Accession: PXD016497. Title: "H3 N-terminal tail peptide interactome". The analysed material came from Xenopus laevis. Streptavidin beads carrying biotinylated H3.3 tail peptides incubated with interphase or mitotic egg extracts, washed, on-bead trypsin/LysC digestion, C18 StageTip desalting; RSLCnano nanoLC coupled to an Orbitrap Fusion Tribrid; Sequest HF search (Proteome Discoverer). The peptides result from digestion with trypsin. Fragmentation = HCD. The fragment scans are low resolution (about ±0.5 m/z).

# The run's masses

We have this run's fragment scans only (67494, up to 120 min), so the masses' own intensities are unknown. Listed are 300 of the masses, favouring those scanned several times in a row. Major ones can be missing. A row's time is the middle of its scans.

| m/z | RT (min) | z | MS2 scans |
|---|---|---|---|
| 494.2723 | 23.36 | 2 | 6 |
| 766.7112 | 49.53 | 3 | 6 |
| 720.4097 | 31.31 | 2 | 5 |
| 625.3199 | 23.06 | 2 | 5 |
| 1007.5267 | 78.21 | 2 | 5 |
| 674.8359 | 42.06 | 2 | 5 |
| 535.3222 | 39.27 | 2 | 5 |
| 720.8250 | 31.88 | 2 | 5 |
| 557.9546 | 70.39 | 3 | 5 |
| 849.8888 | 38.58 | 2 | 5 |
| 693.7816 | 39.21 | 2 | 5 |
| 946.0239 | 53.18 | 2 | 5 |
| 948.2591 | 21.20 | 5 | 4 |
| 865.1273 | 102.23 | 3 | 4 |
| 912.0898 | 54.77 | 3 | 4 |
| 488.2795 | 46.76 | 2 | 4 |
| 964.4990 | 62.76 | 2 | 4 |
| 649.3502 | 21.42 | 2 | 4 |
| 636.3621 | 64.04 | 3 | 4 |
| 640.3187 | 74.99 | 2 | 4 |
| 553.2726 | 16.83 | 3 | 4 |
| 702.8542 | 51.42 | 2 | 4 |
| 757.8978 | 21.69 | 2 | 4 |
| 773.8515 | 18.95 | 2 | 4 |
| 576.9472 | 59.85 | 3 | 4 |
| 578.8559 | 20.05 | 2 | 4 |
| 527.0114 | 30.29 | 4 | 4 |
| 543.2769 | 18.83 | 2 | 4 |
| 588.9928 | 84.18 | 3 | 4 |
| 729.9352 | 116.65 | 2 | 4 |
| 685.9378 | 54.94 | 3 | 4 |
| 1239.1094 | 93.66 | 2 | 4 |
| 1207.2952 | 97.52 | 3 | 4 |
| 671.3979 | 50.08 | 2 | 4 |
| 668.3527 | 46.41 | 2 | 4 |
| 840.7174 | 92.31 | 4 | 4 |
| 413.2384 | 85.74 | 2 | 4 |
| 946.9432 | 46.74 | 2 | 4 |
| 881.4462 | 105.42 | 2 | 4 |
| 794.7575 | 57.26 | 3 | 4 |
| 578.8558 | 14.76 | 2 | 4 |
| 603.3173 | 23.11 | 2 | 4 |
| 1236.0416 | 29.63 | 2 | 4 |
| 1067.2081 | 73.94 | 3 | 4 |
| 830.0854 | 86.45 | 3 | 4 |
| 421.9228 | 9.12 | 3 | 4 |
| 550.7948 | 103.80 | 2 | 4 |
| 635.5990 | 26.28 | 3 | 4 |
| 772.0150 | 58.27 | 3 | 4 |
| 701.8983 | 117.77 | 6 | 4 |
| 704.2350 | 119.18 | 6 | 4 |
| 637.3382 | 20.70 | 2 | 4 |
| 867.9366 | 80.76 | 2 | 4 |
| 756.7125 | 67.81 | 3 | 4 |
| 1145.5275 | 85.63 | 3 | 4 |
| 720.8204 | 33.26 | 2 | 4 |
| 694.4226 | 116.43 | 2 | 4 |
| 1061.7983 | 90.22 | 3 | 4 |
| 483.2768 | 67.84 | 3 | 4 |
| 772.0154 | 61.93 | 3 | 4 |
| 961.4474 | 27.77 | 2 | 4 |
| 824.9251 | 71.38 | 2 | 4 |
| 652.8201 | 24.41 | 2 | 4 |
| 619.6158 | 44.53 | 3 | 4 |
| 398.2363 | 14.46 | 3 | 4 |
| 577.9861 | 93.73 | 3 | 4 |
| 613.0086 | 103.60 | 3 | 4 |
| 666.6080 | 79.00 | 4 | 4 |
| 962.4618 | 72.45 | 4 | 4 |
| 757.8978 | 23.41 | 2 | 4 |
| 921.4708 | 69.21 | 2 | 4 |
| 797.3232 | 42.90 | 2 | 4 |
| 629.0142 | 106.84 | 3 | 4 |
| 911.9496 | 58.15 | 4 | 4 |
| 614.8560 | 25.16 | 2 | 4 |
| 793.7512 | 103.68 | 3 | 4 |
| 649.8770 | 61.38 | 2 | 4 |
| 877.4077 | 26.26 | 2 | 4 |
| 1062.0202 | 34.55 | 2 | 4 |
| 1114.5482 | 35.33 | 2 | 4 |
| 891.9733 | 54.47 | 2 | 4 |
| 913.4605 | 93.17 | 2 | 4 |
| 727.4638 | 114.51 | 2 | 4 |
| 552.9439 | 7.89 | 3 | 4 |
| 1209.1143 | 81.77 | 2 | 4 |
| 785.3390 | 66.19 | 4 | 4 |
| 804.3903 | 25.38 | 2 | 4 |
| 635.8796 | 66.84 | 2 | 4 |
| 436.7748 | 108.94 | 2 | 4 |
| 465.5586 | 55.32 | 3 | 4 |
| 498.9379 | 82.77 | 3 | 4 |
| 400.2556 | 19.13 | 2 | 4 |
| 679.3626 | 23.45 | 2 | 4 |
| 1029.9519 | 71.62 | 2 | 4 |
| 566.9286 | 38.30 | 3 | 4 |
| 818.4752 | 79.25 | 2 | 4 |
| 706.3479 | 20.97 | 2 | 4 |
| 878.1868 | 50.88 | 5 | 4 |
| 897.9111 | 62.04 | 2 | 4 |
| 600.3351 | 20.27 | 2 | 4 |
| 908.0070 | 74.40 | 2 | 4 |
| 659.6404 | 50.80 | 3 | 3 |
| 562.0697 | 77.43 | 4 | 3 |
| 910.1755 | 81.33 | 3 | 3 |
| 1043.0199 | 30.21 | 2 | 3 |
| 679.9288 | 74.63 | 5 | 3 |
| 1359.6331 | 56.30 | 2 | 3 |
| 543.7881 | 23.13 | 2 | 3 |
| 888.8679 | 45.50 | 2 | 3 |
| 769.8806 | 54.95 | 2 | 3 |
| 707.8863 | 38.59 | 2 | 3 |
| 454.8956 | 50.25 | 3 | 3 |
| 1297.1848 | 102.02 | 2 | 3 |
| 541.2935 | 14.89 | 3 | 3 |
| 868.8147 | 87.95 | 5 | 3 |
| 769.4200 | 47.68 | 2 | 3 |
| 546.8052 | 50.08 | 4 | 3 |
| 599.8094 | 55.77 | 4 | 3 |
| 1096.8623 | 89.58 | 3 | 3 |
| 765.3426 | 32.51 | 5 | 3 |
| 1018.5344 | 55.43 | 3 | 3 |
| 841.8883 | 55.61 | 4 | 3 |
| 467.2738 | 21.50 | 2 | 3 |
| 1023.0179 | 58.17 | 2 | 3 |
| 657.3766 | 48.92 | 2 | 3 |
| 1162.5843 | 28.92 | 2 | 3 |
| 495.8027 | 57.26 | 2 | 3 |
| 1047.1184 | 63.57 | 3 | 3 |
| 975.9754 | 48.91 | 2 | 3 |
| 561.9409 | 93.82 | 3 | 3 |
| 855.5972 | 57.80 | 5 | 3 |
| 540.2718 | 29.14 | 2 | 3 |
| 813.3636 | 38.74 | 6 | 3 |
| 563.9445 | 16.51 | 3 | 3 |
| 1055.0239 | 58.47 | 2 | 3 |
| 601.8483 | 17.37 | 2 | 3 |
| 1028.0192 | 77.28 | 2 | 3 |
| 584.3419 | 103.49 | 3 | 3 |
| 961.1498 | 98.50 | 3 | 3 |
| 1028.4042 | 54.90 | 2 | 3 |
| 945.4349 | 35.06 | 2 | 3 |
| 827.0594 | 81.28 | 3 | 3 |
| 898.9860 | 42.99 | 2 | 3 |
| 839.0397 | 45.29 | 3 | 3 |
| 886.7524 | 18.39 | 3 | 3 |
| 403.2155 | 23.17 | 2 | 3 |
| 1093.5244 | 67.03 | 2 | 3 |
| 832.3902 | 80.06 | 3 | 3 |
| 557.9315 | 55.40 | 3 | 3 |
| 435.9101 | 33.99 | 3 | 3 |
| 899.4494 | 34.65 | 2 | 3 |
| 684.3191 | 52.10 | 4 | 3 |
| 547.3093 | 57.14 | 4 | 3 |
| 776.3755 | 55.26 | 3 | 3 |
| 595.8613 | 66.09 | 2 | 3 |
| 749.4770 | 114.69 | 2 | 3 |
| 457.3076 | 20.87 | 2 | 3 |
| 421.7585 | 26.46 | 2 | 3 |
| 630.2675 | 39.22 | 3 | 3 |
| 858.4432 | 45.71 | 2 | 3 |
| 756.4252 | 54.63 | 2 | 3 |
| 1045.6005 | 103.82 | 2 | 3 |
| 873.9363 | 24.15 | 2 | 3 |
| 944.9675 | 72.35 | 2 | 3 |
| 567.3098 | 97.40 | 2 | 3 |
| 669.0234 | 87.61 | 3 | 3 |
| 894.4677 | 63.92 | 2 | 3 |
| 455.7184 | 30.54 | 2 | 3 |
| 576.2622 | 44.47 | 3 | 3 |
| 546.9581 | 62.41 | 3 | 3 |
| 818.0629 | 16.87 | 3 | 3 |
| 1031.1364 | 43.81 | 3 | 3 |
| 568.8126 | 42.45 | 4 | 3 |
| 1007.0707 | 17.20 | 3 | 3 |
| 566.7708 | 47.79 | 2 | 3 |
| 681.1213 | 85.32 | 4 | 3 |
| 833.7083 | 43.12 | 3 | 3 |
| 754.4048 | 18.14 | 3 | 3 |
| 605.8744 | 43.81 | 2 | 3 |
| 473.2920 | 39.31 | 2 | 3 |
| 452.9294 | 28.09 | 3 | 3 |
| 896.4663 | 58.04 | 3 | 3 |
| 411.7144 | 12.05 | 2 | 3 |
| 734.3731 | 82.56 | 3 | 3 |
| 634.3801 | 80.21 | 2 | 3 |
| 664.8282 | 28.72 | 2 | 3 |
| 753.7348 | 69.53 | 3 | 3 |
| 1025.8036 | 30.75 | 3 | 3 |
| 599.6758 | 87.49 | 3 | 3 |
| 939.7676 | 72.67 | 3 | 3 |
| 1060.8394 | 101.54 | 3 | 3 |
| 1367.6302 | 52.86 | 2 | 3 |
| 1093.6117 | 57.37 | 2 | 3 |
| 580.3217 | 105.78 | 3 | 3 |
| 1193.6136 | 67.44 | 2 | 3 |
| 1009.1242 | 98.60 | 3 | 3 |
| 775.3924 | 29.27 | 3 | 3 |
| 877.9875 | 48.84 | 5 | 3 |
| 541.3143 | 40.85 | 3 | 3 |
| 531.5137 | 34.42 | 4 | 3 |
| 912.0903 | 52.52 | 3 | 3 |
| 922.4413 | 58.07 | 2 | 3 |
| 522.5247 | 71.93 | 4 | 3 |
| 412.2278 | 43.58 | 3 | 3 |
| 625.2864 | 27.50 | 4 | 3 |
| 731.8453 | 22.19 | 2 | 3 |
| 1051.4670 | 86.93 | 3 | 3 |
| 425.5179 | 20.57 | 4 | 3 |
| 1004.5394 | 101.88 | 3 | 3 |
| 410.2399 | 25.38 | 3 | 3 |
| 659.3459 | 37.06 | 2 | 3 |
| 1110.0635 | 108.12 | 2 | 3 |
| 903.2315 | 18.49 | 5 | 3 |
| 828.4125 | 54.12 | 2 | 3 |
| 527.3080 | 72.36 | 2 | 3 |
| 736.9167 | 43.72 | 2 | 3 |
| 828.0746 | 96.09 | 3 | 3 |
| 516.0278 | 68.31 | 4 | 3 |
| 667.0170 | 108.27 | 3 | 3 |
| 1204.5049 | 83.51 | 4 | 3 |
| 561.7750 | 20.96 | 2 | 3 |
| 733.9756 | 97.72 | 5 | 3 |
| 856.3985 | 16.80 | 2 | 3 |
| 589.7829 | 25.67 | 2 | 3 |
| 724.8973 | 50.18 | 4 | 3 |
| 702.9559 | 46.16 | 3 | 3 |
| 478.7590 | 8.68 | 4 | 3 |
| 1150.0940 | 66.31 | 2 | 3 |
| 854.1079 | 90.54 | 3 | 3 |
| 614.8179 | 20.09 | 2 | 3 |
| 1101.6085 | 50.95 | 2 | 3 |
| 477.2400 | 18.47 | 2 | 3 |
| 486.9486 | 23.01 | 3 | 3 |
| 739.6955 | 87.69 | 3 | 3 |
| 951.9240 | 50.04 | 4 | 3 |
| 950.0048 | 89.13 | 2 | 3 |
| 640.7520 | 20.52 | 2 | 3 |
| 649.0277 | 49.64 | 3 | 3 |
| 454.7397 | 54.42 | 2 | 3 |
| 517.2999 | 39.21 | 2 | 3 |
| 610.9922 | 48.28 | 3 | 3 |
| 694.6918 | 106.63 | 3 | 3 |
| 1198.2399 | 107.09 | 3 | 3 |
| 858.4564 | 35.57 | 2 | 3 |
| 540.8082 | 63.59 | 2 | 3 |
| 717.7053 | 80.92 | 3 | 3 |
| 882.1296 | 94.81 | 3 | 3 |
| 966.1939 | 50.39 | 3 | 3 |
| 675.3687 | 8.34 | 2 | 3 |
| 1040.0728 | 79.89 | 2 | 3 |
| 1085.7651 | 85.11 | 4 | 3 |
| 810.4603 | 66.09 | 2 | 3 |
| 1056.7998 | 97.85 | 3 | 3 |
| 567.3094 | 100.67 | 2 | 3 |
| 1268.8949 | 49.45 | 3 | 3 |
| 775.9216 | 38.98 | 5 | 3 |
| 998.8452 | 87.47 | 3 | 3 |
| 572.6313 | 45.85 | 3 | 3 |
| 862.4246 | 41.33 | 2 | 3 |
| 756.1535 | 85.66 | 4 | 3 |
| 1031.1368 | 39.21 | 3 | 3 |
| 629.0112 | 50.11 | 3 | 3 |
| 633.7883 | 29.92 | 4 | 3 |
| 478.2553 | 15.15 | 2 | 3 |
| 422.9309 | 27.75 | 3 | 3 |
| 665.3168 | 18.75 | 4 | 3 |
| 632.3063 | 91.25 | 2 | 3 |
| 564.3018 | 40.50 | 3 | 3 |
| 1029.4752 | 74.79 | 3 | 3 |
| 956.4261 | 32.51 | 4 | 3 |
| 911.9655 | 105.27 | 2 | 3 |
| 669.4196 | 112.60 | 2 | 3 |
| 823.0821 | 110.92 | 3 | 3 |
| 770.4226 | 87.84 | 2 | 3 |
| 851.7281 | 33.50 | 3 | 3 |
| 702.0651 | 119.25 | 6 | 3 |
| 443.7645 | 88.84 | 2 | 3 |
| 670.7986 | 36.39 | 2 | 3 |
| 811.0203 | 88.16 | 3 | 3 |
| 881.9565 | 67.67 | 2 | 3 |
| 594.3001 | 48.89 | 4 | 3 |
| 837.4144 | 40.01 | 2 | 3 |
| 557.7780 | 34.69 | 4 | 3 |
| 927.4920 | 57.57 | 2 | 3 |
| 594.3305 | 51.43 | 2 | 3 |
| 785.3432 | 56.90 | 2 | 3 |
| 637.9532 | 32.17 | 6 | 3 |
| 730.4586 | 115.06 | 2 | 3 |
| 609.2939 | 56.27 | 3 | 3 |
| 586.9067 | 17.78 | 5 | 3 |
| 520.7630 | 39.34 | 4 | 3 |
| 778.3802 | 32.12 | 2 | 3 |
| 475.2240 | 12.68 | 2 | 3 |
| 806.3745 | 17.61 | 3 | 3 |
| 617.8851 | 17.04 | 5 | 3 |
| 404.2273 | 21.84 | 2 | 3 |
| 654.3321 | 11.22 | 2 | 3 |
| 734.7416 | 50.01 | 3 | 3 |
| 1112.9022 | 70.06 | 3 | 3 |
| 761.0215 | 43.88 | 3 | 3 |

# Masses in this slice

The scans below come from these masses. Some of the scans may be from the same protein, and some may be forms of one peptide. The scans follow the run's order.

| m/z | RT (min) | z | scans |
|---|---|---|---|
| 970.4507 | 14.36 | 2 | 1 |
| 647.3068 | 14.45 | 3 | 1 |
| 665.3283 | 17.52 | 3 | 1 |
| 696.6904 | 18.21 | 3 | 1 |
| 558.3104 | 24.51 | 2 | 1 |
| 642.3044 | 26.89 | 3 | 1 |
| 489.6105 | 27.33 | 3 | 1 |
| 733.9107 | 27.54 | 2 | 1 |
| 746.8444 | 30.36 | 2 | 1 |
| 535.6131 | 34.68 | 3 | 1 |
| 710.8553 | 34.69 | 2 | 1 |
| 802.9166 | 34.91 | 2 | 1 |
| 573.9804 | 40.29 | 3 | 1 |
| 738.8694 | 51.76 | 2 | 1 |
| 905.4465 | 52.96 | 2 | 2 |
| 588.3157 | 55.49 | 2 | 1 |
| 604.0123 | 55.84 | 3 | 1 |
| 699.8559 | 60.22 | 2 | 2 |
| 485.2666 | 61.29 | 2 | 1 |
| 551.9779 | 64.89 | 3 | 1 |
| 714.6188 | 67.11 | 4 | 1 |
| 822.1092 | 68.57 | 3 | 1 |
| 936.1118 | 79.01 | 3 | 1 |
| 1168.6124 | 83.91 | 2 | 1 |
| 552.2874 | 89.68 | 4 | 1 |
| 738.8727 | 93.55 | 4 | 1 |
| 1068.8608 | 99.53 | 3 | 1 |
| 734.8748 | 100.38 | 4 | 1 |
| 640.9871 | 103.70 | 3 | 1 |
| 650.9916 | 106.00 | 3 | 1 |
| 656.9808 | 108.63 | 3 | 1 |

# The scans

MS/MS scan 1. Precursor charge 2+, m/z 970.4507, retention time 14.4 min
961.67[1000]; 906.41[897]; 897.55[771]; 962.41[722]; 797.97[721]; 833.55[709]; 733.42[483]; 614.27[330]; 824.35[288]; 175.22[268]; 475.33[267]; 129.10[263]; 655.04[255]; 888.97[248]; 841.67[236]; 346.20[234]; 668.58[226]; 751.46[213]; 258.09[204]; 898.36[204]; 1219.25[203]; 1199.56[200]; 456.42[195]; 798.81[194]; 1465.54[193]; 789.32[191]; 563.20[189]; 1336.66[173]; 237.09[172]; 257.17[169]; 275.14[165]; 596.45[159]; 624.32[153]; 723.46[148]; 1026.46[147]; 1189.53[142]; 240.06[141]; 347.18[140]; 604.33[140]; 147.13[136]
Annotation:
129.10 → y1-H2O
147.13 → y1
257.17 → y2-H2O
258.09 → y2-NH3
275.14 → y2
346.20 → y3
475.33 → y4
604.33 → y5
624.32 → a6
723.46 → a7 or y6-H2O
733.42 → b7-H2O or b13++
751.46 → b7
797.97 → b14++
833.55 → b15++
897.55 → b16++
961.67 → precursor-H2O++
962.41 → precursor-NH3++
1189.53 → y10
1199.56 → b11
1336.66 → b12
1465.54 → b13
Interpretation: SRGFGFVNYGNHEEAQK
Chance of being right: 90%
Could also be: none found
Source protein: Embryonic polyadenylate-binding protein B (epabp-b, Q6GR16) (or a close relative)

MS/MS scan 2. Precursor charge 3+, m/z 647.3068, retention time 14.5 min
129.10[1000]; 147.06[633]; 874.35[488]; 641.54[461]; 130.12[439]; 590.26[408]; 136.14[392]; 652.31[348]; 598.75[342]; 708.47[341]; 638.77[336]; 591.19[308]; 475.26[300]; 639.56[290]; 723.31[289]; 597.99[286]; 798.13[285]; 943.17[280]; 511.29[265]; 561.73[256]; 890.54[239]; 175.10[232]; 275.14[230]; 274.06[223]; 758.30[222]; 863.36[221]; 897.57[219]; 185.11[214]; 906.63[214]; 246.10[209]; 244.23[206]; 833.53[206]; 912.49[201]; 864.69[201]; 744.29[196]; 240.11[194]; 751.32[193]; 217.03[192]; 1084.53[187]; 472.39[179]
Same neutral mass as scan 1, in a different charge state and at about the same time. Recurring here: that scan's b7, b14++, b15++, b16++, y1, y2 and y4.
Annotation:
129.10 → y1-H2O
136.14 → imm. Y
147.06 → y1
244.23 → b2
275.14 → y2
475.26 → y4
598.75 → b16+++
641.54 → precursor-H2O+++
652.31 → b6
723.31 → y6-H2O or a7
751.32 → b7
798.13 → b14++
833.53 → b15++
897.57 → b16++
912.49 → y8
Interpretation: SRGFGFVNYGNHEEAQK
Chance of being right: 99%
Could also be: none found
Source protein: Embryonic polyadenylate-binding protein B (epabp-b, Q6GR16) (or a close relative)

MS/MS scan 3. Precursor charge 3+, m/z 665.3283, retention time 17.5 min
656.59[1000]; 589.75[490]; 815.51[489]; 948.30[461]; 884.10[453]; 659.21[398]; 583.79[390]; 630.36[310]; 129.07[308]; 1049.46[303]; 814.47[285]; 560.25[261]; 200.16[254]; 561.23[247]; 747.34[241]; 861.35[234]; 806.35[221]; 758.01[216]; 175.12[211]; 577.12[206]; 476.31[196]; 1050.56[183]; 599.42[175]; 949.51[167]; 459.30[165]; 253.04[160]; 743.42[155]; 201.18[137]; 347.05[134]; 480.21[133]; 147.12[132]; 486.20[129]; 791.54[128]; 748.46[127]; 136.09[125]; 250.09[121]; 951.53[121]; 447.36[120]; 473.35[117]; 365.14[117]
Annotation:
175.12 → y1
200.16 → a2
347.05 → b3-H2O
365.14 → b3
473.35 → b9++
480.21 → b4
561.23 → y5
589.75 → y17+++
747.34 → y7
748.46 → y7 iso1
758.01 → y15++
806.35 → y16-H2O++
815.51 → y16++
861.35 → y8
884.10 → y17++
948.30 → y9
1049.46 → y10
1050.56 → y10 iso1
Interpretation: NLHDALSGHTSNSVSEAVR
Chance of being right: 99%
Could also be: none found
Source protein: Elongator complex protein 3 (elp3, Q5HZM6)

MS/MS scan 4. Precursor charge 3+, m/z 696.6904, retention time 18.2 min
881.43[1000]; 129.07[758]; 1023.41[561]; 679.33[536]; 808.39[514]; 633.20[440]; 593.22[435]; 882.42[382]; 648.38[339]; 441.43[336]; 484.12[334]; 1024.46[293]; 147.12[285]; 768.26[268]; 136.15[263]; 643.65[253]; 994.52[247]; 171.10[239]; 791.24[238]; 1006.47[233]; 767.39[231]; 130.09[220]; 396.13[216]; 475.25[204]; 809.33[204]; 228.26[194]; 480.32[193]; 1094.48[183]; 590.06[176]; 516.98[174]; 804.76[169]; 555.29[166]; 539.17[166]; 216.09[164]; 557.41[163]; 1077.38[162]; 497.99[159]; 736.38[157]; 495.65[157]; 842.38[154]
Annotation:
129.07 → y1-H2O
147.12 → y1
171.10 → b2
216.09 → y2-H2O
441.43 → b8++
497.99 → b9++
593.22 → y6
767.39 → b7
791.24 → y8-NH3
808.39 → y8
809.33 → y8 iso1
881.43 → b8
882.42 → b8 iso1
994.52 → b9
1023.41 → y10
1024.46 → y10 iso1
1094.48 → y11
Interpretation: LGIKPEENLASQNTGSNTSK
Chance of being right: 90%
Could also be: none found
Source protein: Cysteine and glycine-rich protein 2 (csrp2.S, Q66J46)

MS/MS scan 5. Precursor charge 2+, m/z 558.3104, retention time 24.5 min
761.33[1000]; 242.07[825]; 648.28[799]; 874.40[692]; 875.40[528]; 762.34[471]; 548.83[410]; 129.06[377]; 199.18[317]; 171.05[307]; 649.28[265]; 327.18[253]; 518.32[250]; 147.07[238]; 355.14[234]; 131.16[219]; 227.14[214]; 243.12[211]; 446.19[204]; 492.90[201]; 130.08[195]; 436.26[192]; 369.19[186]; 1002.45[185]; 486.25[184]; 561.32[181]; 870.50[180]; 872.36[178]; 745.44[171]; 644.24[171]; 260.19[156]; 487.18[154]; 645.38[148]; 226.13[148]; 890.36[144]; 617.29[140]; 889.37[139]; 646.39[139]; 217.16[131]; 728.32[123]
Annotation: no assignments
Interpretation: no reliable match

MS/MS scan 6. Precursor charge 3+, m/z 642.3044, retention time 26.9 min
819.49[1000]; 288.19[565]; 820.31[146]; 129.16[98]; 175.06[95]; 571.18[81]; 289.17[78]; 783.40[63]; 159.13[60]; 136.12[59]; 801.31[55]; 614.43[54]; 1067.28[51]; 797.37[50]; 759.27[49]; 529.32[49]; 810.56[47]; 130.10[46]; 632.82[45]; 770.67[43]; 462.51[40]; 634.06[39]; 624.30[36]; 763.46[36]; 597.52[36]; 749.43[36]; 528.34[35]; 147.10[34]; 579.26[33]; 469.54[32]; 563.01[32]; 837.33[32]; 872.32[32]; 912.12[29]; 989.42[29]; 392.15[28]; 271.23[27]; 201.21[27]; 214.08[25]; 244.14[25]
Annotation:
136.12 → imm. Y
175.06 → y1
271.23 → y2-NH3
288.19 → y2
563.01 → y9++
571.18 → b5
579.26 → b10++
801.31 → b7
819.49 → b14++
872.32 → b8
Interpretation: (+42.01)-AERGDTEAERYTTDIR
Chance of being right: 95%
Could also be: none found
Source protein: Transcription elongation regulator 1 (LOC108713258, A0A8J1MTI0)

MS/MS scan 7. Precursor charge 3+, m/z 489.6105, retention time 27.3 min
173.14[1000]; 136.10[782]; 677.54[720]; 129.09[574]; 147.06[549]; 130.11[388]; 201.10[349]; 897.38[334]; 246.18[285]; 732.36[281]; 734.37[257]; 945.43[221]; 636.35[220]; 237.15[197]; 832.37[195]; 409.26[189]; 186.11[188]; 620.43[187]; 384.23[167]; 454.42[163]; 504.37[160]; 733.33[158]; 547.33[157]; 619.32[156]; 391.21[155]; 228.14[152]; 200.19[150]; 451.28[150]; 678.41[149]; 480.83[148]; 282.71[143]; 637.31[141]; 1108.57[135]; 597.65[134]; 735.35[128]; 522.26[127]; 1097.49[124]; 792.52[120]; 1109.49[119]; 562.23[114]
Annotation:
129.09 → y1-H2O
136.10 → imm. Y
147.06 → y1
200.19 → a2
228.14 → b2
246.18 → y2
384.23 → b3
391.21 → y3-H2O
409.26 → y3
504.37 → y4-H2O
522.26 → y4
547.33 → b4
619.32 → y5-NH3
620.43 → y10++
636.35 → y5
677.54 → y11++
732.36 → b6
733.33 → b6 iso1
792.52 → y7
945.43 → b8
Interpretation: INRYQGVNLYVK
Chance of being right: 99%
Could also be: none found
Source protein: Embryonic polyadenylate-binding protein B (epabp-b, Q6GR16) (or a close relative)

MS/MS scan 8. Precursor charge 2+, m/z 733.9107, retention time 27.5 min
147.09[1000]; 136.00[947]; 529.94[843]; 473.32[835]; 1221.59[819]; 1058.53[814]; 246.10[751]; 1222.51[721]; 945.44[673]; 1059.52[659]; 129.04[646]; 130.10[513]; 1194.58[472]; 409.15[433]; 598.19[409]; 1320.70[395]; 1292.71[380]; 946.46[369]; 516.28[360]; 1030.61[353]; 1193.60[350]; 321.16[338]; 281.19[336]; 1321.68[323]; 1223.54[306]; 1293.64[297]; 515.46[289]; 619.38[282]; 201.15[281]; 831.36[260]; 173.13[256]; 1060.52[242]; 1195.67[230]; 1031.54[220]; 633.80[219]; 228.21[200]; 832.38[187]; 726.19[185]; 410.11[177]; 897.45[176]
Same neutral mass as scan 7, at another charge and at about the same time. The peaks in common include scan 7's b8, y1, y2 and y3.
Annotation:
129.04 → y1-H2O
136.00 → imm. Y
147.09 → y1
228.21 → b2 or y2-H2O
246.10 → y2
409.15 → y3
473.32 → b8++
529.94 → b9++
619.38 → y5-NH3
831.36 → b7
945.44 → b8
946.46 → b8 iso1
1058.53 → b9
1059.52 → b9 iso1
1221.59 → b10
1222.51 → b10 iso1
1320.70 → b11
1321.68 → b11 iso1
Interpretation: INRYQGVNLYVK
Chance of being right: 99%
Could also be: none found
Source protein: Embryonic polyadenylate-binding protein B (epabp-b, Q6GR16) (or a close relative)

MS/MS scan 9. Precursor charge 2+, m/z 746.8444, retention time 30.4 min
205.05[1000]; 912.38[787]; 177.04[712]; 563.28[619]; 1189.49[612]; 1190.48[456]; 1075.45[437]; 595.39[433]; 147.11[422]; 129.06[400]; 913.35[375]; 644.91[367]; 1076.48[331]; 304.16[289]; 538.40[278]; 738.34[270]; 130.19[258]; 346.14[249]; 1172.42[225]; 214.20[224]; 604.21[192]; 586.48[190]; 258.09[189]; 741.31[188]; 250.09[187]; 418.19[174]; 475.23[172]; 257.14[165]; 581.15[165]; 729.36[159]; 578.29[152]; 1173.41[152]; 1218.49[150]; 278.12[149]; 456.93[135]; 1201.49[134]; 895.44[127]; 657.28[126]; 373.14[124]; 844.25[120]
Compared with scan 1, this peptide measures about 447.21 Da lighter. Recurring here: that scan's y1, y3, y4, y5 and y10. Shifted by that mass: scan 1's b7 to 304.16 (b3 here).
Annotation:
129.06 → y1-H2O
147.11 → y1
177.04 → a2
205.05 → b2
257.14 → y2-H2O
258.09 → y2-NH3
304.16 → b3
346.14 → y3
418.19 → b4
456.93 → y8++
475.23 → y4
538.40 → y9++
563.28 → b5-H2O
581.15 → b5
586.48 → y10-H2O++
595.39 → y10++
604.21 → y5
644.91 → y11++
741.31 → y6
895.44 → y8-NH3
912.38 → y8
913.35 → y8 iso1
1075.45 → y9
1076.48 → y9 iso1
1172.42 → y10-NH3
1173.41 → y10-NH3 iso1
1189.49 → y10
1190.48 → y10 iso1
1201.49 → b11-NH3
1218.49 → b11
Interpretation: GFVNYGNHEEAQK
Chance of being right: 99%
Could also be: none found
Source protein: Embryonic polyadenylate-binding protein B (epabp-b, Q6GR16) (or a close relative)

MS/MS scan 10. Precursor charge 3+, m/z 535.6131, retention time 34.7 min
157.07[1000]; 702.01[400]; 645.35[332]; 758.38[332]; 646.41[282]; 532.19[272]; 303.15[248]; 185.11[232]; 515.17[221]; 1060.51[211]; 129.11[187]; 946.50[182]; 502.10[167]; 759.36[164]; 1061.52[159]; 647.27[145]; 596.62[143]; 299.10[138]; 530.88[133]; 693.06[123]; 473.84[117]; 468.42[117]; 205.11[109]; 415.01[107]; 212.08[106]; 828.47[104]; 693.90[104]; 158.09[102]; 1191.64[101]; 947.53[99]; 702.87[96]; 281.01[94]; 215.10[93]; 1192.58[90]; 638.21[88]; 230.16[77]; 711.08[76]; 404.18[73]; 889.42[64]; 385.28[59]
Annotation:
129.11 → y1-H2O
157.07 → a2
185.11 → b2
303.15 → y2
473.84 → y8++
515.17 → y4-NH3
530.88 → y9++
532.19 → y4
596.62 → y10++
645.35 → y5
702.01 → y12-H2O++
711.08 → y12++
758.38 → y6
759.36 → y6 iso1
889.42 → y7
946.50 → y8
947.53 → y8 iso1
1060.51 → y9
1061.52 → y9 iso1
1191.64 → y10
1192.58 → y10 iso1
Interpretation: AIQTMNGMLLNDRK
Chance of being right: 99%
Could also be: none found
Source protein: Embryonic polyadenylate-binding protein B (epabp-b, Q6GR16) (or a close relative)

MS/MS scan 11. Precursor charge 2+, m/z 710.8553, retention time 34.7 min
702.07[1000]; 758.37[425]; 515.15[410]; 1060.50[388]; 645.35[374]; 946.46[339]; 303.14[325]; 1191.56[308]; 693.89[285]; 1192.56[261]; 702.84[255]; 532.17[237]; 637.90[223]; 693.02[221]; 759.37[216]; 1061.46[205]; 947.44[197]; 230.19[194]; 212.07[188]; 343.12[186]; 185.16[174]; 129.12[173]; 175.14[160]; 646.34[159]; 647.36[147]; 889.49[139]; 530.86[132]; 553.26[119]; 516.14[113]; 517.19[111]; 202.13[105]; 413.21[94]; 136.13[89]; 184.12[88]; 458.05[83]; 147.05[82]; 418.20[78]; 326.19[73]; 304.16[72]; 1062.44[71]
Against scan 10, the neutral mass is about 184.12 Da lighter. The peaks in common include scan 10's y2, y5, y6, y7, y8, y9, y9++ and y10.
Annotation:
129.12 → y1-H2O
147.05 → y1
202.13 → a2
212.07 → b2-H2O
230.19 → b2
303.14 → y2
343.12 → b3-H2O
418.20 → y3
458.05 → b4-NH3
515.15 → b5-NH3
516.14 → b5-NH3 iso1
530.86 → y9++
532.17 → b5 or y4
637.90 → b11++ or y11-H2O++
645.35 → y5
646.34 → y5 iso1
702.07 → precursor-H2O++
758.37 → y6
759.37 → y6 iso1
889.49 → y7
946.46 → y8
947.44 → y8 iso1
1060.50 → y9
1061.46 → y9 iso1
1191.56 → y10
1192.56 → y10 iso1
Interpretation: QTMNGMLLNDRK
Chance of being right: 99%
Could also be: none found
Source protein: Embryonic polyadenylate-binding protein B (epabp-b, Q6GR16) (or a close relative)

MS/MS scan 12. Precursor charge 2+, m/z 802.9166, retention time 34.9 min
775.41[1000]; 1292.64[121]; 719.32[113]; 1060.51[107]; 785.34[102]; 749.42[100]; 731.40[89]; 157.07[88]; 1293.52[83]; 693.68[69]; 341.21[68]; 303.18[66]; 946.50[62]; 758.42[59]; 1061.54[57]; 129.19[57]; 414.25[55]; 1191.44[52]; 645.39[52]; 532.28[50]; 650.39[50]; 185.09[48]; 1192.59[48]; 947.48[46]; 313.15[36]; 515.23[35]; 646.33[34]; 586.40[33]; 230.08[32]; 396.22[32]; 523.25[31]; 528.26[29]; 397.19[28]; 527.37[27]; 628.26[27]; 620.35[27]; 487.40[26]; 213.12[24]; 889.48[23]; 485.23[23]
The same neutral mass as scan 10, in a different charge state and at about the same time. The peaks in common include that scan's y2, y4, y5, y6, y7, y8, y9 and y10.
Annotation:
129.19 → y1-H2O
157.07 → a2
185.09 → b2
303.18 → y2
313.15 → b3
396.22 → b4-H2O
414.25 → b4
515.23 → y4-NH3
527.37 → b5-H2O
528.26 → b5-NH3
532.28 → y4
628.26 → y5-NH3
645.39 → y5
758.42 → y6
889.48 → y7
946.50 → y8
947.48 → y8 iso1
1060.51 → y9
1061.54 → y9 iso1
1191.44 → y10
1192.59 → y10 iso1
1292.64 → y11
1293.52 → y11 iso1
Interpretation: AIQTMNGMLLNDRK
Chance of being right: 99%
Could also be: none found
Source protein: Embryonic polyadenylate-binding protein B (epabp-b, Q6GR16) (or a close relative)

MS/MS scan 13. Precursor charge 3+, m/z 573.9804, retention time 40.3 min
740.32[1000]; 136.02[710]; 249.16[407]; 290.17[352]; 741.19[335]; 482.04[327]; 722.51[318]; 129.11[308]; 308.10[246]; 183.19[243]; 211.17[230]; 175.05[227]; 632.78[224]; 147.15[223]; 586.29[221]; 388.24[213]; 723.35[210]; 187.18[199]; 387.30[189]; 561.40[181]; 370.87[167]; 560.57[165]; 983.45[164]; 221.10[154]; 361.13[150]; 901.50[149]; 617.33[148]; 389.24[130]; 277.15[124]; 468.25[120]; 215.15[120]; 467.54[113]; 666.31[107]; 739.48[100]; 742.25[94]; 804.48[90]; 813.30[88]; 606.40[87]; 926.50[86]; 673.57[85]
Annotation:
129.11 → y1-H2O
136.02 → imm. Y
147.15 → y1
249.16 → a2
277.15 → b2
388.24 → y4
482.04 → y13+++
586.29 → y6
617.33 → y11++
722.51 → y13++
983.45 → y9
Interpretation: IYPLIHEMHPTLAGK
Chance of being right: 99%
Could also be: none found
Source protein: Embryonic polyadenylate-binding protein B (epabp-b, Q6GR16)

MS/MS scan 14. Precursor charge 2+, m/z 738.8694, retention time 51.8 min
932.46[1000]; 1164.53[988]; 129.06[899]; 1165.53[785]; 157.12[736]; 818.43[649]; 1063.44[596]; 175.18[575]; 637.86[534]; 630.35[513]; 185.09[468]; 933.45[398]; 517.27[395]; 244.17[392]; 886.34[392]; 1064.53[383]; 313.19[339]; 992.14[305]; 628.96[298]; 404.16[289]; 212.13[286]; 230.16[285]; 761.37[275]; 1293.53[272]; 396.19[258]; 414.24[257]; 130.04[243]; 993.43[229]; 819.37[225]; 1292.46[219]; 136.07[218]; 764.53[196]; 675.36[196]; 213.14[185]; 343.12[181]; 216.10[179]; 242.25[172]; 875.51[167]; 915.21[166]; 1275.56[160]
Relative to scan 10, the neutral mass is about 128.09 Da lighter. Recurring here: that scan's b2. Moved by the same mass: that scan's y2 to 175.18 (y1 here), y4 to 404.16 (y3 here), y5 to 517.27 (y4 here), y6 to 630.35 (y5 here), y7 to 761.37 (y6 here).
Annotation:
157.12 → a2 or y1-H2O
175.18 → y1
185.09 → b2
313.19 → b3
396.19 → b4-H2O
404.16 → y3
414.24 → b4
517.27 → y4
630.35 → y5
761.37 → y6
818.43 → y7
819.37 → y7 iso1
932.46 → y8
933.45 → y8 iso1
1063.44 → y9
1064.53 → y9 iso1
1164.53 → y10
1165.53 → y10 iso1
1275.56 → y11-NH3
1292.46 → y11
Interpretation: AIQTMNGMLLNDR
Chance of being right: 99%
Could also be: none found
Source protein: Embryonic polyadenylate-binding protein B (epabp-b, Q6GR16) (or a close relative)

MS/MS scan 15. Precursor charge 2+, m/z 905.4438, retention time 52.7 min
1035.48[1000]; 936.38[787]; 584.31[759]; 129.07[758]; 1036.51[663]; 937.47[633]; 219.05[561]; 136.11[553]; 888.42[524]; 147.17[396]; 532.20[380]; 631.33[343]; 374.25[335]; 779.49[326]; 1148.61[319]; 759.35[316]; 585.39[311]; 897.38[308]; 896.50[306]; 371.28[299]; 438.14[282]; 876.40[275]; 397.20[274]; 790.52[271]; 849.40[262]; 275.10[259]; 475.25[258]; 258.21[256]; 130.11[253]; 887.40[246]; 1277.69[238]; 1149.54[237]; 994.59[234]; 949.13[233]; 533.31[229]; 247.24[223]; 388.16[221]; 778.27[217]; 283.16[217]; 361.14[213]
Annotation:
129.07 → y1-H2O
147.17 → y1
219.05 → a2
247.24 → b2
361.14 → b3
371.28 → y3-NH3
388.16 → y3
475.25 → y4
778.27 → y7
849.40 → y8
896.50 → precursor-H2O++
897.38 → precursor-NH3++
936.38 → y9
1035.48 → y10
1036.51 → y10 iso1
1148.61 → y11
1149.54 → y11 iso1
1277.69 → y12
Interpretation: FVNGDEIVSASTDSQLK
Chance of being right: 98%
Could also be: none found
Source protein: LOC100158422 protein (LOC100158422, B1WBC0)

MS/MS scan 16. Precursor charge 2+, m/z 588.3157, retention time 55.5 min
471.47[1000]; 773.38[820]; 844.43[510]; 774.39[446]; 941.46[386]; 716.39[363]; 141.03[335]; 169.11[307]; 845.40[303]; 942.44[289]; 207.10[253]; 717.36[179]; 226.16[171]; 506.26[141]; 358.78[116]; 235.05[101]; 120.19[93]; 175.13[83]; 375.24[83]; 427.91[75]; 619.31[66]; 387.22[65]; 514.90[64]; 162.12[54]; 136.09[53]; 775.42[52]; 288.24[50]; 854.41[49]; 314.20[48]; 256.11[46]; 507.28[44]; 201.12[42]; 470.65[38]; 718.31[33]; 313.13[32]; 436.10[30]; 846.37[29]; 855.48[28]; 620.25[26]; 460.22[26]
Annotation:
175.13 → y1
207.10 → a2
235.05 → b2
288.24 → y2
314.20 → b3-H2O
358.78 → y6++
375.24 → y3
387.22 → y7++
460.22 → b5
471.47 → y9++
506.26 → y4
507.28 → y4 iso1
514.90 → y10++
619.31 → y5
620.25 → y5 iso1
716.39 → y6
717.36 → y6 iso1
773.38 → y7
774.39 → y7 iso1
844.43 → y8
845.40 → y8 iso1
941.46 → y9
942.44 → y9 iso1
Interpretation: FSPAGPIMSIR
Chance of being right: 99%
Could also be: none found
Source protein: Embryonic polyadenylate-binding protein B (epabp-b, Q6GR16) (or a close relative)

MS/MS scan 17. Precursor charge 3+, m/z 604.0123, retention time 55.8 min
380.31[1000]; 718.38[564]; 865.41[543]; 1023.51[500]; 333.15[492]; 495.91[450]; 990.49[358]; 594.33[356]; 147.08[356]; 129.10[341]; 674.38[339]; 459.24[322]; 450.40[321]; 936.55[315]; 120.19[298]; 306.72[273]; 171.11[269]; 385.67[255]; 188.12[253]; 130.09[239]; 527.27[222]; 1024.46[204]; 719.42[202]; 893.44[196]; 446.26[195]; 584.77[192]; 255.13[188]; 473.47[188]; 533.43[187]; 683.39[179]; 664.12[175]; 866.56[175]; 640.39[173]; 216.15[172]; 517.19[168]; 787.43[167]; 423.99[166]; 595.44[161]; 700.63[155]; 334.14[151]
Annotation:
120.19 → imm. F
129.10 → a1 or y1-H2O
147.08 → y1
333.15 → y3
380.31 → b3-H2O
446.26 → y4
473.47 → b8++
527.27 → b4
640.39 → b5
718.38 → y7
719.42 → y7 iso1
787.43 → b6
865.41 → y8
866.56 → y8 iso1
936.55 → y9
1023.51 → y10
1024.46 → y10 iso1
Interpretation: RLKEIFSAFGNTLSVK
Chance of being right: 99%
Could also be: none found
Source protein: Embryonic polyadenylate-binding protein B (epabp-b, Q6GR16)

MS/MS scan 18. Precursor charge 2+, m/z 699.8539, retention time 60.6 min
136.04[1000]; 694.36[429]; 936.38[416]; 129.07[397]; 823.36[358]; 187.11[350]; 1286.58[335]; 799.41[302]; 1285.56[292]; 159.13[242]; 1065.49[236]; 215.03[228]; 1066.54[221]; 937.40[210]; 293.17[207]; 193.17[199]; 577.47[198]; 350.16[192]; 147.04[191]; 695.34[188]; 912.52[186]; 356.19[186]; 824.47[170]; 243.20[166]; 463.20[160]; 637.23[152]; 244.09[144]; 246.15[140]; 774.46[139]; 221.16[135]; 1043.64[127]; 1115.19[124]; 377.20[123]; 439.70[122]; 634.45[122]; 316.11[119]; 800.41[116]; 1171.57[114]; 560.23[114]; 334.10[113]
Annotation:
129.07 → y1-H2O
136.04 → imm. Y
147.04 → y1
246.15 → y2
316.11 → b3-H2O
334.10 → b3
377.20 → y3
463.20 → b4
634.45 → y11-H2O++
637.23 → y5
694.36 → y6
695.34 → y6 iso1
823.36 → y7
824.47 → y7 iso1
936.38 → y8
937.40 → y8 iso1
1065.49 → y9
1285.56 → y11
Interpretation: IGYELEGPYMVK
Chance of being right: 99%
Could also be: none found
Source protein: Elongator complex protein 3 (elp3, Q5HZM6)

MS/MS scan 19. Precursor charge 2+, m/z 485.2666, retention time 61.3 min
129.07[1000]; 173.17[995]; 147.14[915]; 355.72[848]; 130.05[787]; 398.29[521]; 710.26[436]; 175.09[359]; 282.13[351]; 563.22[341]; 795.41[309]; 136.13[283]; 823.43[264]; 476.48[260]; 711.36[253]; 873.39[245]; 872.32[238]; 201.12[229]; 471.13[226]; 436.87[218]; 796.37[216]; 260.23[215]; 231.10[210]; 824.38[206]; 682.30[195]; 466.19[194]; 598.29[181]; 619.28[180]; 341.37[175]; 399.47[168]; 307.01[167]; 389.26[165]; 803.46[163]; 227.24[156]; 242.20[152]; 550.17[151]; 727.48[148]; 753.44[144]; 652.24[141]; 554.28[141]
Annotation:
129.07 → y1-H2O
147.14 → y1
231.10 → a2
242.20 → y2-H2O
260.23 → y2
389.26 → y3
476.48 → precursor-H2O++
563.22 → b5-H2O
710.26 → b6
823.43 → b7
Interpretation: EEPPKEIK
Chance of being right: 80%
Could also be: none found
Source protein: Transcription elongation regulator 1 (LOC108713258, A0A8J1MTI0), if the peptide is right

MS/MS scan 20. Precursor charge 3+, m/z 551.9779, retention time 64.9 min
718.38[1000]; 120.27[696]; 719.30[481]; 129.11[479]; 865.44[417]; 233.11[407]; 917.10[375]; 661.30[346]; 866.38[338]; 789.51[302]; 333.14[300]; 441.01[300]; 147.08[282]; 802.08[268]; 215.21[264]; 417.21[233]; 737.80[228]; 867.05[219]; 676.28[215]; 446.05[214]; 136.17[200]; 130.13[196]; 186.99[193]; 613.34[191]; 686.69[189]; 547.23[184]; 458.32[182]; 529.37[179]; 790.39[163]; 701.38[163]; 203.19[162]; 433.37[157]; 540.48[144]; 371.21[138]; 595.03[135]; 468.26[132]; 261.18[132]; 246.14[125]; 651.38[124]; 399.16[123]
Relative to scan 17, the neutral mass is about 156.10 Da lighter. Shared peaks include that scan's y1, y3 and y8. Shifted by that mass: that scan's b4 to 371.21 (b3 here).
Annotation:
129.11 → y1-H2O
147.08 → y1
246.14 → y2
333.14 → y3
371.21 → b3
433.37 → y8++
529.37 → y5-H2O
547.23 → y5
613.34 → b5-H2O
661.30 → y6 or b12++
701.38 → b6-NH3 or y7-NH3
718.38 → y7 or b6
789.51 → b7
790.39 → b7 iso1
865.44 → y8
Interpretation: LKEIFSAFGNTLSVK
Chance of being right: 99%
Could also be: none found
Source protein: Embryonic polyadenylate-binding protein B (epabp-b, Q6GR16)

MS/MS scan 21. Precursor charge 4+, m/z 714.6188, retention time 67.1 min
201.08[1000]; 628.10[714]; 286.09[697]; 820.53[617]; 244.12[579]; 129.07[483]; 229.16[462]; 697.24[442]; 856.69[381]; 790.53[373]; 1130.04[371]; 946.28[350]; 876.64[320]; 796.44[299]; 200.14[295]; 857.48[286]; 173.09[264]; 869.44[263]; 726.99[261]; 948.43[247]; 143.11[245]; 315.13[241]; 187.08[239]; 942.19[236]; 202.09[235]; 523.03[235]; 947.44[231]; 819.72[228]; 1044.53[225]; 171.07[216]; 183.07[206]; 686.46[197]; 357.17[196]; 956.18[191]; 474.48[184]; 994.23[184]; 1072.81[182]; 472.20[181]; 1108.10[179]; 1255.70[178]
Annotation:
200.14 → b4++
201.08 → a2
229.16 → b2
286.09 → b3
357.17 → b7++
523.03 → y9++
628.10 → y11++
686.46 → y19+++
726.99 → y13++
796.44 → y22+++ or b24-H2O+++
876.64 → y25+++
1044.53 → y9
1130.04 → y21++ or b23-H2O++
Interpretation: DLGLAQDSATDTKSPTPLGSLAHQIYR
Chance of being right: 90%
Could also be: none found
Source protein: 3-hydroxyisobutyrate dehydrogenase (XELAEV_18031001mg, A0A974HFC4)

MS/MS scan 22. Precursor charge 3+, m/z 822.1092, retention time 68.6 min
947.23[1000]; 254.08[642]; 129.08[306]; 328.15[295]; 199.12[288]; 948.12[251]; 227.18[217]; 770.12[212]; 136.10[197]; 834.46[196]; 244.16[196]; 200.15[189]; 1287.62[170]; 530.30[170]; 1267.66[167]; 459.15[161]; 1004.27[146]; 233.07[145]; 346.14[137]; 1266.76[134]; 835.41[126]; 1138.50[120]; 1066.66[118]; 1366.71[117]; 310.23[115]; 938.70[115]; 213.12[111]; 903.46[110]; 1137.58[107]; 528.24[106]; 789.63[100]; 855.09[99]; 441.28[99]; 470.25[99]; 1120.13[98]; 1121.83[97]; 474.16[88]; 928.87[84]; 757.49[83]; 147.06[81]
Annotation:
129.08 → y1-H2O
136.10 → imm. Y
147.06 → y1
199.12 → a2
227.18 → b2
310.23 → b3-H2O
328.15 → b3
441.28 → b4-H2O
459.15 → b4
855.09 → y17++
903.46 → y9
947.23 → y19++
1066.66 → y10
1137.58 → y11
1266.76 → y12
Interpretation: IITMLPSSANAVEAYSGSNGILKK
Chance of being right: 90%
Could also be: none found
Source protein: 3-hydroxyisobutyrate dehydrogenase (XELAEV_18031001mg, A0A974HFC4)

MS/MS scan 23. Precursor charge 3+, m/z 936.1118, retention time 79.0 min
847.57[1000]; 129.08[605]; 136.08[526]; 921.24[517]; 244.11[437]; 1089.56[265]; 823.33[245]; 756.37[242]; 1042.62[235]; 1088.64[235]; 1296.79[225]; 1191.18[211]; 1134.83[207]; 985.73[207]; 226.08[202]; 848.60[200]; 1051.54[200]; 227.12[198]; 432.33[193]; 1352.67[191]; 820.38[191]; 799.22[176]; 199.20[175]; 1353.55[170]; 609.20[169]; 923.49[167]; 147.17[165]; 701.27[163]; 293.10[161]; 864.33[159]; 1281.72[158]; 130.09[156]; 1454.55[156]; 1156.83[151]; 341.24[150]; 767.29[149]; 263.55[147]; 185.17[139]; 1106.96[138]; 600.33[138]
Annotation:
136.08 → imm. Y
147.17 → b2++
244.11 → y4++
293.10 → b2
341.24 → y3-H2O
600.33 → y5
756.37 → y7
799.22 → y15++
847.57 → y16++
921.24 → y17++
985.73 → y18++
1051.54 → y10
1106.96 → y20++
1156.83 → y21++
1281.72 → y12
Interpretation: YEGSGTELEFPSVEDDGTHGVLQLAR
Chance of being right: 90%
Could also be: none found
Source protein: Proline-, glutamic acid- and leucine-rich protein 1 (pelp1, Q58HI1)

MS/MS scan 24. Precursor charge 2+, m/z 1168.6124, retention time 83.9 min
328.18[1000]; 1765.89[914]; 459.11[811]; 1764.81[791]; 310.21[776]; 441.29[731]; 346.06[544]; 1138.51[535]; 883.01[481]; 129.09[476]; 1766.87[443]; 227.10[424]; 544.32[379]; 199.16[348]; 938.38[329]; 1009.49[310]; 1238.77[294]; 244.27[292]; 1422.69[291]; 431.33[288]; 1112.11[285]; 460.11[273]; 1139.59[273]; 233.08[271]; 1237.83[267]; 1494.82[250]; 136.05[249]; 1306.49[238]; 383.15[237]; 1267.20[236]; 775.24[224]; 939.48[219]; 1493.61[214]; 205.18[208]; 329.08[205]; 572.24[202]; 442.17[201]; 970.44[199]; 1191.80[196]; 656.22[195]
Compared with scan 22, this peptide measures about 128.10 Da lighter. Shared peaks include that scan's b2, b3 and b4. Moved by the same mass, divided by the ion's charge: that scan's y9 to 775.24 (y8 here), y10 to 938.38 (y9 here), y11 to 1009.49 (y10 here), y12 to 1138.51 (y11 here), y19++ to 883.01 (y18++ here).
Annotation:
129.09 → y1-H2O
136.05 → imm. Y
199.16 → a2
227.10 → b2
310.21 → b3-H2O
328.18 → b3
431.33 → a4
441.29 → b4-H2O
442.17 → b4-H2O iso1
459.11 → b4
460.11 → b4 iso1
544.32 → y5
572.24 → b5
775.24 → y8
883.01 → y18++
938.38 → y9
1009.49 → y10
1112.11 → y22++
1138.51 → y11
1139.59 → y11 iso1
1422.69 → y14
1493.61 → y15
1764.81 → y18
1765.89 → y18 iso1
Interpretation: IITMLPSSANAVEAYSGSNGILK
Chance of being right: 99%
Could also be: none found
Source protein: 3-hydroxyisobutyrate dehydrogenase (XELAEV_18031001mg, A0A974HFC4)

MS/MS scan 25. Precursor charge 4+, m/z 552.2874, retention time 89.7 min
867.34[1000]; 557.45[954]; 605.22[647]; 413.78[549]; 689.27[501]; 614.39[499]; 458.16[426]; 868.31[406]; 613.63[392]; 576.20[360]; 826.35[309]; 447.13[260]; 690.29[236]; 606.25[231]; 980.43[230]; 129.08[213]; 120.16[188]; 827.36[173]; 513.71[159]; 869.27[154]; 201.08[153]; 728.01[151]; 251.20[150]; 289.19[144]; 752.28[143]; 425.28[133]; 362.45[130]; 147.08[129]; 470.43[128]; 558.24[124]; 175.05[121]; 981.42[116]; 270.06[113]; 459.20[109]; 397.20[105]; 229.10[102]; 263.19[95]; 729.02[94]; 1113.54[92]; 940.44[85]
Annotation:
120.16 → imm. F
175.05 → y1
413.78 → y7++
447.13 → y4
458.16 → b4
459.20 → b4 iso1
470.43 → y8++
513.71 → y9++
557.45 → y10++
576.20 → y5
605.22 → b5
606.25 → b5 iso1
613.63 → y11++
689.27 → y6
690.29 → y6 iso1
728.01 → y13++
752.28 → b6
826.35 → y7
827.36 → y7 iso1
867.34 → b7
868.31 → b7 iso1
980.43 → b8
981.42 → b8 iso1
1113.54 → y10
Interpretation: VRSDFFDLLSSLHLEGQSR
Chance of being right: 99%
Could also be: none found
Source protein: Transcription elongation regulator 1 (LOC108713258, A0A8J1MTI0)

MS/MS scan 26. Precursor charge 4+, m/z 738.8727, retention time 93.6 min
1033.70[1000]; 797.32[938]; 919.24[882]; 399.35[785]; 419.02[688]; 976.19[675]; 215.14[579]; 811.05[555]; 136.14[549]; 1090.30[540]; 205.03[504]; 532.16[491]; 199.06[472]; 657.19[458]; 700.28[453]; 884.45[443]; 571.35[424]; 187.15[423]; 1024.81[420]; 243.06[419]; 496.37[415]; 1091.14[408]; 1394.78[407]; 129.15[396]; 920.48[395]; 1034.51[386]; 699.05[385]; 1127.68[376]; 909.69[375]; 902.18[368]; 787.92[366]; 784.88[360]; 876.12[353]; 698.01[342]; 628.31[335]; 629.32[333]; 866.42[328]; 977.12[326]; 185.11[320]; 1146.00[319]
Annotation:
129.15 → y1-H2O
187.15 → a2
215.14 → b2
399.35 → y7++
419.02 → b4
532.16 → b5
571.35 → y5
698.01 → y12++
700.28 → y6
797.32 → y7
811.05 → y14++
884.45 → y8
919.24 → y16++
976.19 → y17++
1033.70 → y18++
1090.30 → y19++
1394.78 → y12
Interpretation: ITGM(+15.99)LLEIDNSELLHMLESPESLHSK
Chance of being right: 99%
Could also be: none found
Source protein: Embryonic polyadenylate-binding protein B (epabp-b, Q6GR16) (or a close relative)

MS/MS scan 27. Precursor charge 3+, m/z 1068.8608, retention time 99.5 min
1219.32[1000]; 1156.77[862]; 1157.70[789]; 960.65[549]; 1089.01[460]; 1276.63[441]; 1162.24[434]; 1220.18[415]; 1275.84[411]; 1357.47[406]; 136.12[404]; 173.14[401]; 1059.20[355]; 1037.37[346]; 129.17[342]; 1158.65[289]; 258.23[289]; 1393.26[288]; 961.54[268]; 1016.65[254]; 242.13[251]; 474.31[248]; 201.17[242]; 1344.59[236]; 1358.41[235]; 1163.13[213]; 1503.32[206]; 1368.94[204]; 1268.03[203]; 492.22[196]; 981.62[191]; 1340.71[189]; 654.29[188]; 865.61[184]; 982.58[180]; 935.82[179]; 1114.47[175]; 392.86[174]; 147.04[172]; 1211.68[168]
Annotation:
129.17 → y1-H2O
136.12 → imm. Y
147.04 → y1
173.14 → a2
201.17 → b2
242.13 → y2-H2O
258.23 → b3
474.31 → b5-H2O
492.22 → b5
865.61 → b8-NH3
960.65 → y17++
981.62 → y8
1089.01 → y19++
1162.24 → y20++
1219.32 → y21++
1275.84 → y22++
1276.63 → b23-H2O++
1357.47 → y23++
Interpretation: SLGYAYINFQQPADAERALDTMNFEVIK
Chance of being right: 90%
Could also be: none found
Source protein: Embryonic polyadenylate-binding protein B (epabp-b, Q6GR16)

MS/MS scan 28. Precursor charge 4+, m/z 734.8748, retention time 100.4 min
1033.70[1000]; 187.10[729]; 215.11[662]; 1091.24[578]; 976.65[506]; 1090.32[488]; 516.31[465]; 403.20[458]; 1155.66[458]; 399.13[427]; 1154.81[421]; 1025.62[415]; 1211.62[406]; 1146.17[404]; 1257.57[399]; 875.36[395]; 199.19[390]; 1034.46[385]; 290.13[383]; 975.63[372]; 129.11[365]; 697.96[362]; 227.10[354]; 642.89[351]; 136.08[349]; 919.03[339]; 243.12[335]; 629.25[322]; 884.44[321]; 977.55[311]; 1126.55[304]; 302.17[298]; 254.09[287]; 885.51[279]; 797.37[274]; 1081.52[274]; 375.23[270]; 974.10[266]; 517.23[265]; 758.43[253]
Relative to scan 26, the neutral mass is about 15.99 Da lighter. Shared peaks include that scan's b2, y7, y8, y12++, y16++, y18++ and y19++. Moved by the same mass: scan 26's b4 to 403.20, b5 to 516.31.
Annotation:
129.11 → y1-H2O
187.10 → a2
215.11 → b2
254.09 → b3-H2O
375.23 → a4
403.20 → b4
516.31 → b5
629.25 → b6 or y11++
697.96 → y12++
758.43 → b7
797.37 → y7
875.36 → y15++
884.44 → y8
919.03 → y16++
1033.70 → y18++
1081.52 → y19-NH3++ or y19-H2O++
1090.32 → y19++
1126.55 → y10
1154.81 → y20++
1257.57 → y11
Interpretation: ITGMLLEIDNSELLHMLESPESLHSK
Chance of being right: 99%
Could also be: none found
Source protein: Embryonic polyadenylate-binding protein B (epabp-b, Q6GR16) (or a close relative)

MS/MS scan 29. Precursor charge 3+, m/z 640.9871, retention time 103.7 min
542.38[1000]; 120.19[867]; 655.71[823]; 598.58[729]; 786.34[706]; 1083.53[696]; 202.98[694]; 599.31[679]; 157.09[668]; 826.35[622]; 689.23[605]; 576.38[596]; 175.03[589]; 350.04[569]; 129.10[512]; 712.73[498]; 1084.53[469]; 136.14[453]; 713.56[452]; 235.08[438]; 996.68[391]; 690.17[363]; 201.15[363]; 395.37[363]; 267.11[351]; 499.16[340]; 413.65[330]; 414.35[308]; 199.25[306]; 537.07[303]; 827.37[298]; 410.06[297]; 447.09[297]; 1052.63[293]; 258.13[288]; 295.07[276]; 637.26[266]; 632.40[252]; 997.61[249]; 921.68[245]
Annotation:
120.19 → imm. F
157.09 → y1-H2O
175.03 → y1
202.98 → b2
350.04 → b3
413.65 → y7++
447.09 → y4
499.16 → y9++
542.38 → y10++
576.38 → y5
598.58 → y11++
655.71 → y12++
689.23 → y6
712.73 → y13++
786.34 → y14++
826.35 → y7
827.37 → y7 iso1
1083.53 → y10
1084.53 → y10 iso1
Interpretation: SDFFDLLSGLHLEGQSR
Chance of being right: 99%
Could also be: none found
Source protein: a variant or close relative of Transcription elongation regulator 1 (LOC108713258, A0A8J1MTI0)

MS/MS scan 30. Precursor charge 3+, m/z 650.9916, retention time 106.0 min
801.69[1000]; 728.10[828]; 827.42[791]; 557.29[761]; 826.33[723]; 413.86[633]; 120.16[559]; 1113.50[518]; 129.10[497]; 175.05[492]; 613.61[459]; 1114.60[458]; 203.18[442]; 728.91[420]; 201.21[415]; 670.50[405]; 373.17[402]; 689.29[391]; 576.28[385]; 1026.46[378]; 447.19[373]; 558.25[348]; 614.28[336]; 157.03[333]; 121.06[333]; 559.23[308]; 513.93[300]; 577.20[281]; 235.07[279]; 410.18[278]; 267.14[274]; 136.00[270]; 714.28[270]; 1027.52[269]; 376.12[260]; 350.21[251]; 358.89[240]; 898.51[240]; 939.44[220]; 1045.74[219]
Compared with scan 25, the neutral mass is about 255.17 Da lighter. Shared peaks include scan 25's y6, y7, y7++, y9++, y10, y10++, y11++ and y13++. Shifted by that mass: scan 25's b5 to 350.21 (b3 here).
Annotation:
120.16 → imm. F
157.03 → y1-H2O
175.05 → y1
350.21 → b3
413.86 → y7++
447.19 → y4
513.93 → y9++
557.29 → y10++
576.28 → y5
613.61 → y11++
670.50 → y12++
689.29 → y6
728.10 → y13++
801.69 → y14++
826.33 → y7
939.44 → y8
1026.46 → y9
1027.52 → y9 iso1
1113.50 → y10
1114.60 → y10 iso1
Interpretation: SDFFDLLSSLHLEGQSR
Chance of being right: 99%
Could also be: none found
Source protein: Transcription elongation regulator 1 (LOC108713258, A0A8J1MTI0)

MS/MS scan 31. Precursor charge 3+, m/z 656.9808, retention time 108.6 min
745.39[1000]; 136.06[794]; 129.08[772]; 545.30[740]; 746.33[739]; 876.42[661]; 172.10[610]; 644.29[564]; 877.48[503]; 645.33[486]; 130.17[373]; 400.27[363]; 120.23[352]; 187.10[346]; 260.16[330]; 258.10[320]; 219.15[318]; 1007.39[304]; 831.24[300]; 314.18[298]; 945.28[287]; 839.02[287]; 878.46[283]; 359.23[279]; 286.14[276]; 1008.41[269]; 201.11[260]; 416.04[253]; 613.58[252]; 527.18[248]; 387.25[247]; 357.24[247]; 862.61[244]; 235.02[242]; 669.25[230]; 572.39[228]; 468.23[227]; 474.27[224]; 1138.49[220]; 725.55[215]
Annotation:
129.08 → y1-H2O
172.10 → b2
260.16 → y2
359.23 → y3
474.27 → y4
527.18 → y5-H2O
545.30 → y5
644.29 → y6
745.39 → y7
831.24 → b8
876.42 → y8
1007.39 → y9
1138.49 → y10
Interpretation: GNMSQAELMMMTVADVIK
Chance of being right: 99%
Could also be: none found
Source protein: Elongator complex protein 3 (elp3, Q5HZM6)

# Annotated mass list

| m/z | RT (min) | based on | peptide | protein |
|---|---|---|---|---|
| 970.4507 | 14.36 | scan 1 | SRGFGFVNYGNHEEAQK | epabp-b (or a close relative) |
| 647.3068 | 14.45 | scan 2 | SRGFGFVNYGNHEEAQK | epabp-b (or a close relative) |
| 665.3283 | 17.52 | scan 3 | NLHDALSGHTSNSVSEAVR | elp3 |
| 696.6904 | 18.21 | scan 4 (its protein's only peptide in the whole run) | LGIKPEENLASQNTGSNTSK | csrp2.S (rests on one peptide) |
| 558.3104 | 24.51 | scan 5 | unknown | - |
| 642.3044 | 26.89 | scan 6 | (+42.01)-AERGDTEAERYTTDIR | Transcription elongation regulator 1 (A0A8J1MTI0) |
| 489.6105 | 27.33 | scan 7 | INRYQGVNLYVK | epabp-b (or a close relative) |
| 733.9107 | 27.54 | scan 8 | INRYQGVNLYVK | epabp-b (or a close relative) |
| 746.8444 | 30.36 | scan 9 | GFVNYGNHEEAQK | epabp-b (or a close relative) |
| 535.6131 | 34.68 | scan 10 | AIQTMNGMLLNDRK | epabp-b (or a close relative) |
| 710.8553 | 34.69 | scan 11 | QTMNGMLLNDRK | epabp-b (or a close relative) |
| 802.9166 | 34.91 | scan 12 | AIQTMNGMLLNDRK | epabp-b (or a close relative) |
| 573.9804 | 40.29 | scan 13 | IYPLIHEMHPTLAGK | epabp-b |
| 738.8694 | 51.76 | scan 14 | AIQTMNGMLLNDR | epabp-b (or a close relative) |
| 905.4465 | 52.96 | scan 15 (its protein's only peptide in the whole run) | FVNGDEIVSASTDSQLK | LOC100158422 protein (B1WBC0) (rests on one peptide) |
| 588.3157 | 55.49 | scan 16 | FSPAGPIMSIR | epabp-b (or a close relative) |
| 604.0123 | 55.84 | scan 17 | RLKEIFSAFGNTLSVK | epabp-b |
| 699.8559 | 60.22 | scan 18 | IGYELEGPYMVK | elp3 |
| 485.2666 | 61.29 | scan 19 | EEPPKEIK (uncertain) | Transcription elongation regulator 1 (A0A8J1MTI0), if the peptide is right |
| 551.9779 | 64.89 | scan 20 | LKEIFSAFGNTLSVK | epabp-b |
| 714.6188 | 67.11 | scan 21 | DLGLAQDSATDTKSPTPLGSLAHQIYR | 3-hydroxyisobutyrate dehydrogenase (A0A974HFC4) |
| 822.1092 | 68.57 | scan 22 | IITMLPSSANAVEAYSGSNGILKK | 3-hydroxyisobutyrate dehydrogenase (A0A974HFC4) |
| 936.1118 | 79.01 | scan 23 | YEGSGTELEFPSVEDDGTHGVLQLAR | pelp1 |
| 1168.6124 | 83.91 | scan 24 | IITMLPSSANAVEAYSGSNGILK | 3-hydroxyisobutyrate dehydrogenase (A0A974HFC4) |
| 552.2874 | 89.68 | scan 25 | VRSDFFDLLSSLHLEGQSR | Transcription elongation regulator 1 (A0A8J1MTI0) |
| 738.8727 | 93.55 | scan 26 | ITGM(+15.99)LLEIDNSELLHMLESPESLHSK | epabp-b (or a close relative) |
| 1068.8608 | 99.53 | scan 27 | SLGYAYINFQQPADAERALDTMNFEVIK | epabp-b |
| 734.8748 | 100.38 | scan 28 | ITGMLLEIDNSELLHMLESPESLHSK | epabp-b (or a close relative) |
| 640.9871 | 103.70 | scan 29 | SDFFDLLSGLHLEGQSR | a variant or close relative of Transcription elongation regulator 1 (A0A8J1MTI0) |
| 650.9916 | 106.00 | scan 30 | SDFFDLLSSLHLEGQSR | Transcription elongation regulator 1 (A0A8J1MTI0) |
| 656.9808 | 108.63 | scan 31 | GNMSQAELMMMTVADVIK | elp3 |

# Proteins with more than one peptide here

- Scans 1, 2, 7, 8, 9, 10, 11, 12, 13, 14, 16, 17, 20, 26, 27 and 28: 12 peptides of Embryonic polyadenylate-binding protein B (epabp-b, Q6GR16). These scans cover residues 31-41, 51-78, 154-167, 206-221, 230-246, 288-299 and 563-603 of its 629 residues. 8 of the peptides could also come from a close relative.
- Scans 3, 18 and 31: 3 peptides of Elongator complex protein 3 (elp3, Q5HZM6). These scans cover residues 9-26, 190-208 and 535-546 of its 549 residues.
- Scans 6, 25, 29 and 30: 4 peptides of Transcription elongation regulator 1 (LOC108713258, A0A8J1MTI0) or of its close relatives. Scan 19 may belong here too.
- Scans 21, 22 and 24: 3 peptides of 3-hydroxyisobutyrate dehydrogenase (XELAEV_18031001mg, A0A974HFC4). These scans cover residues 144-167 and 330-356 of its 380 residues.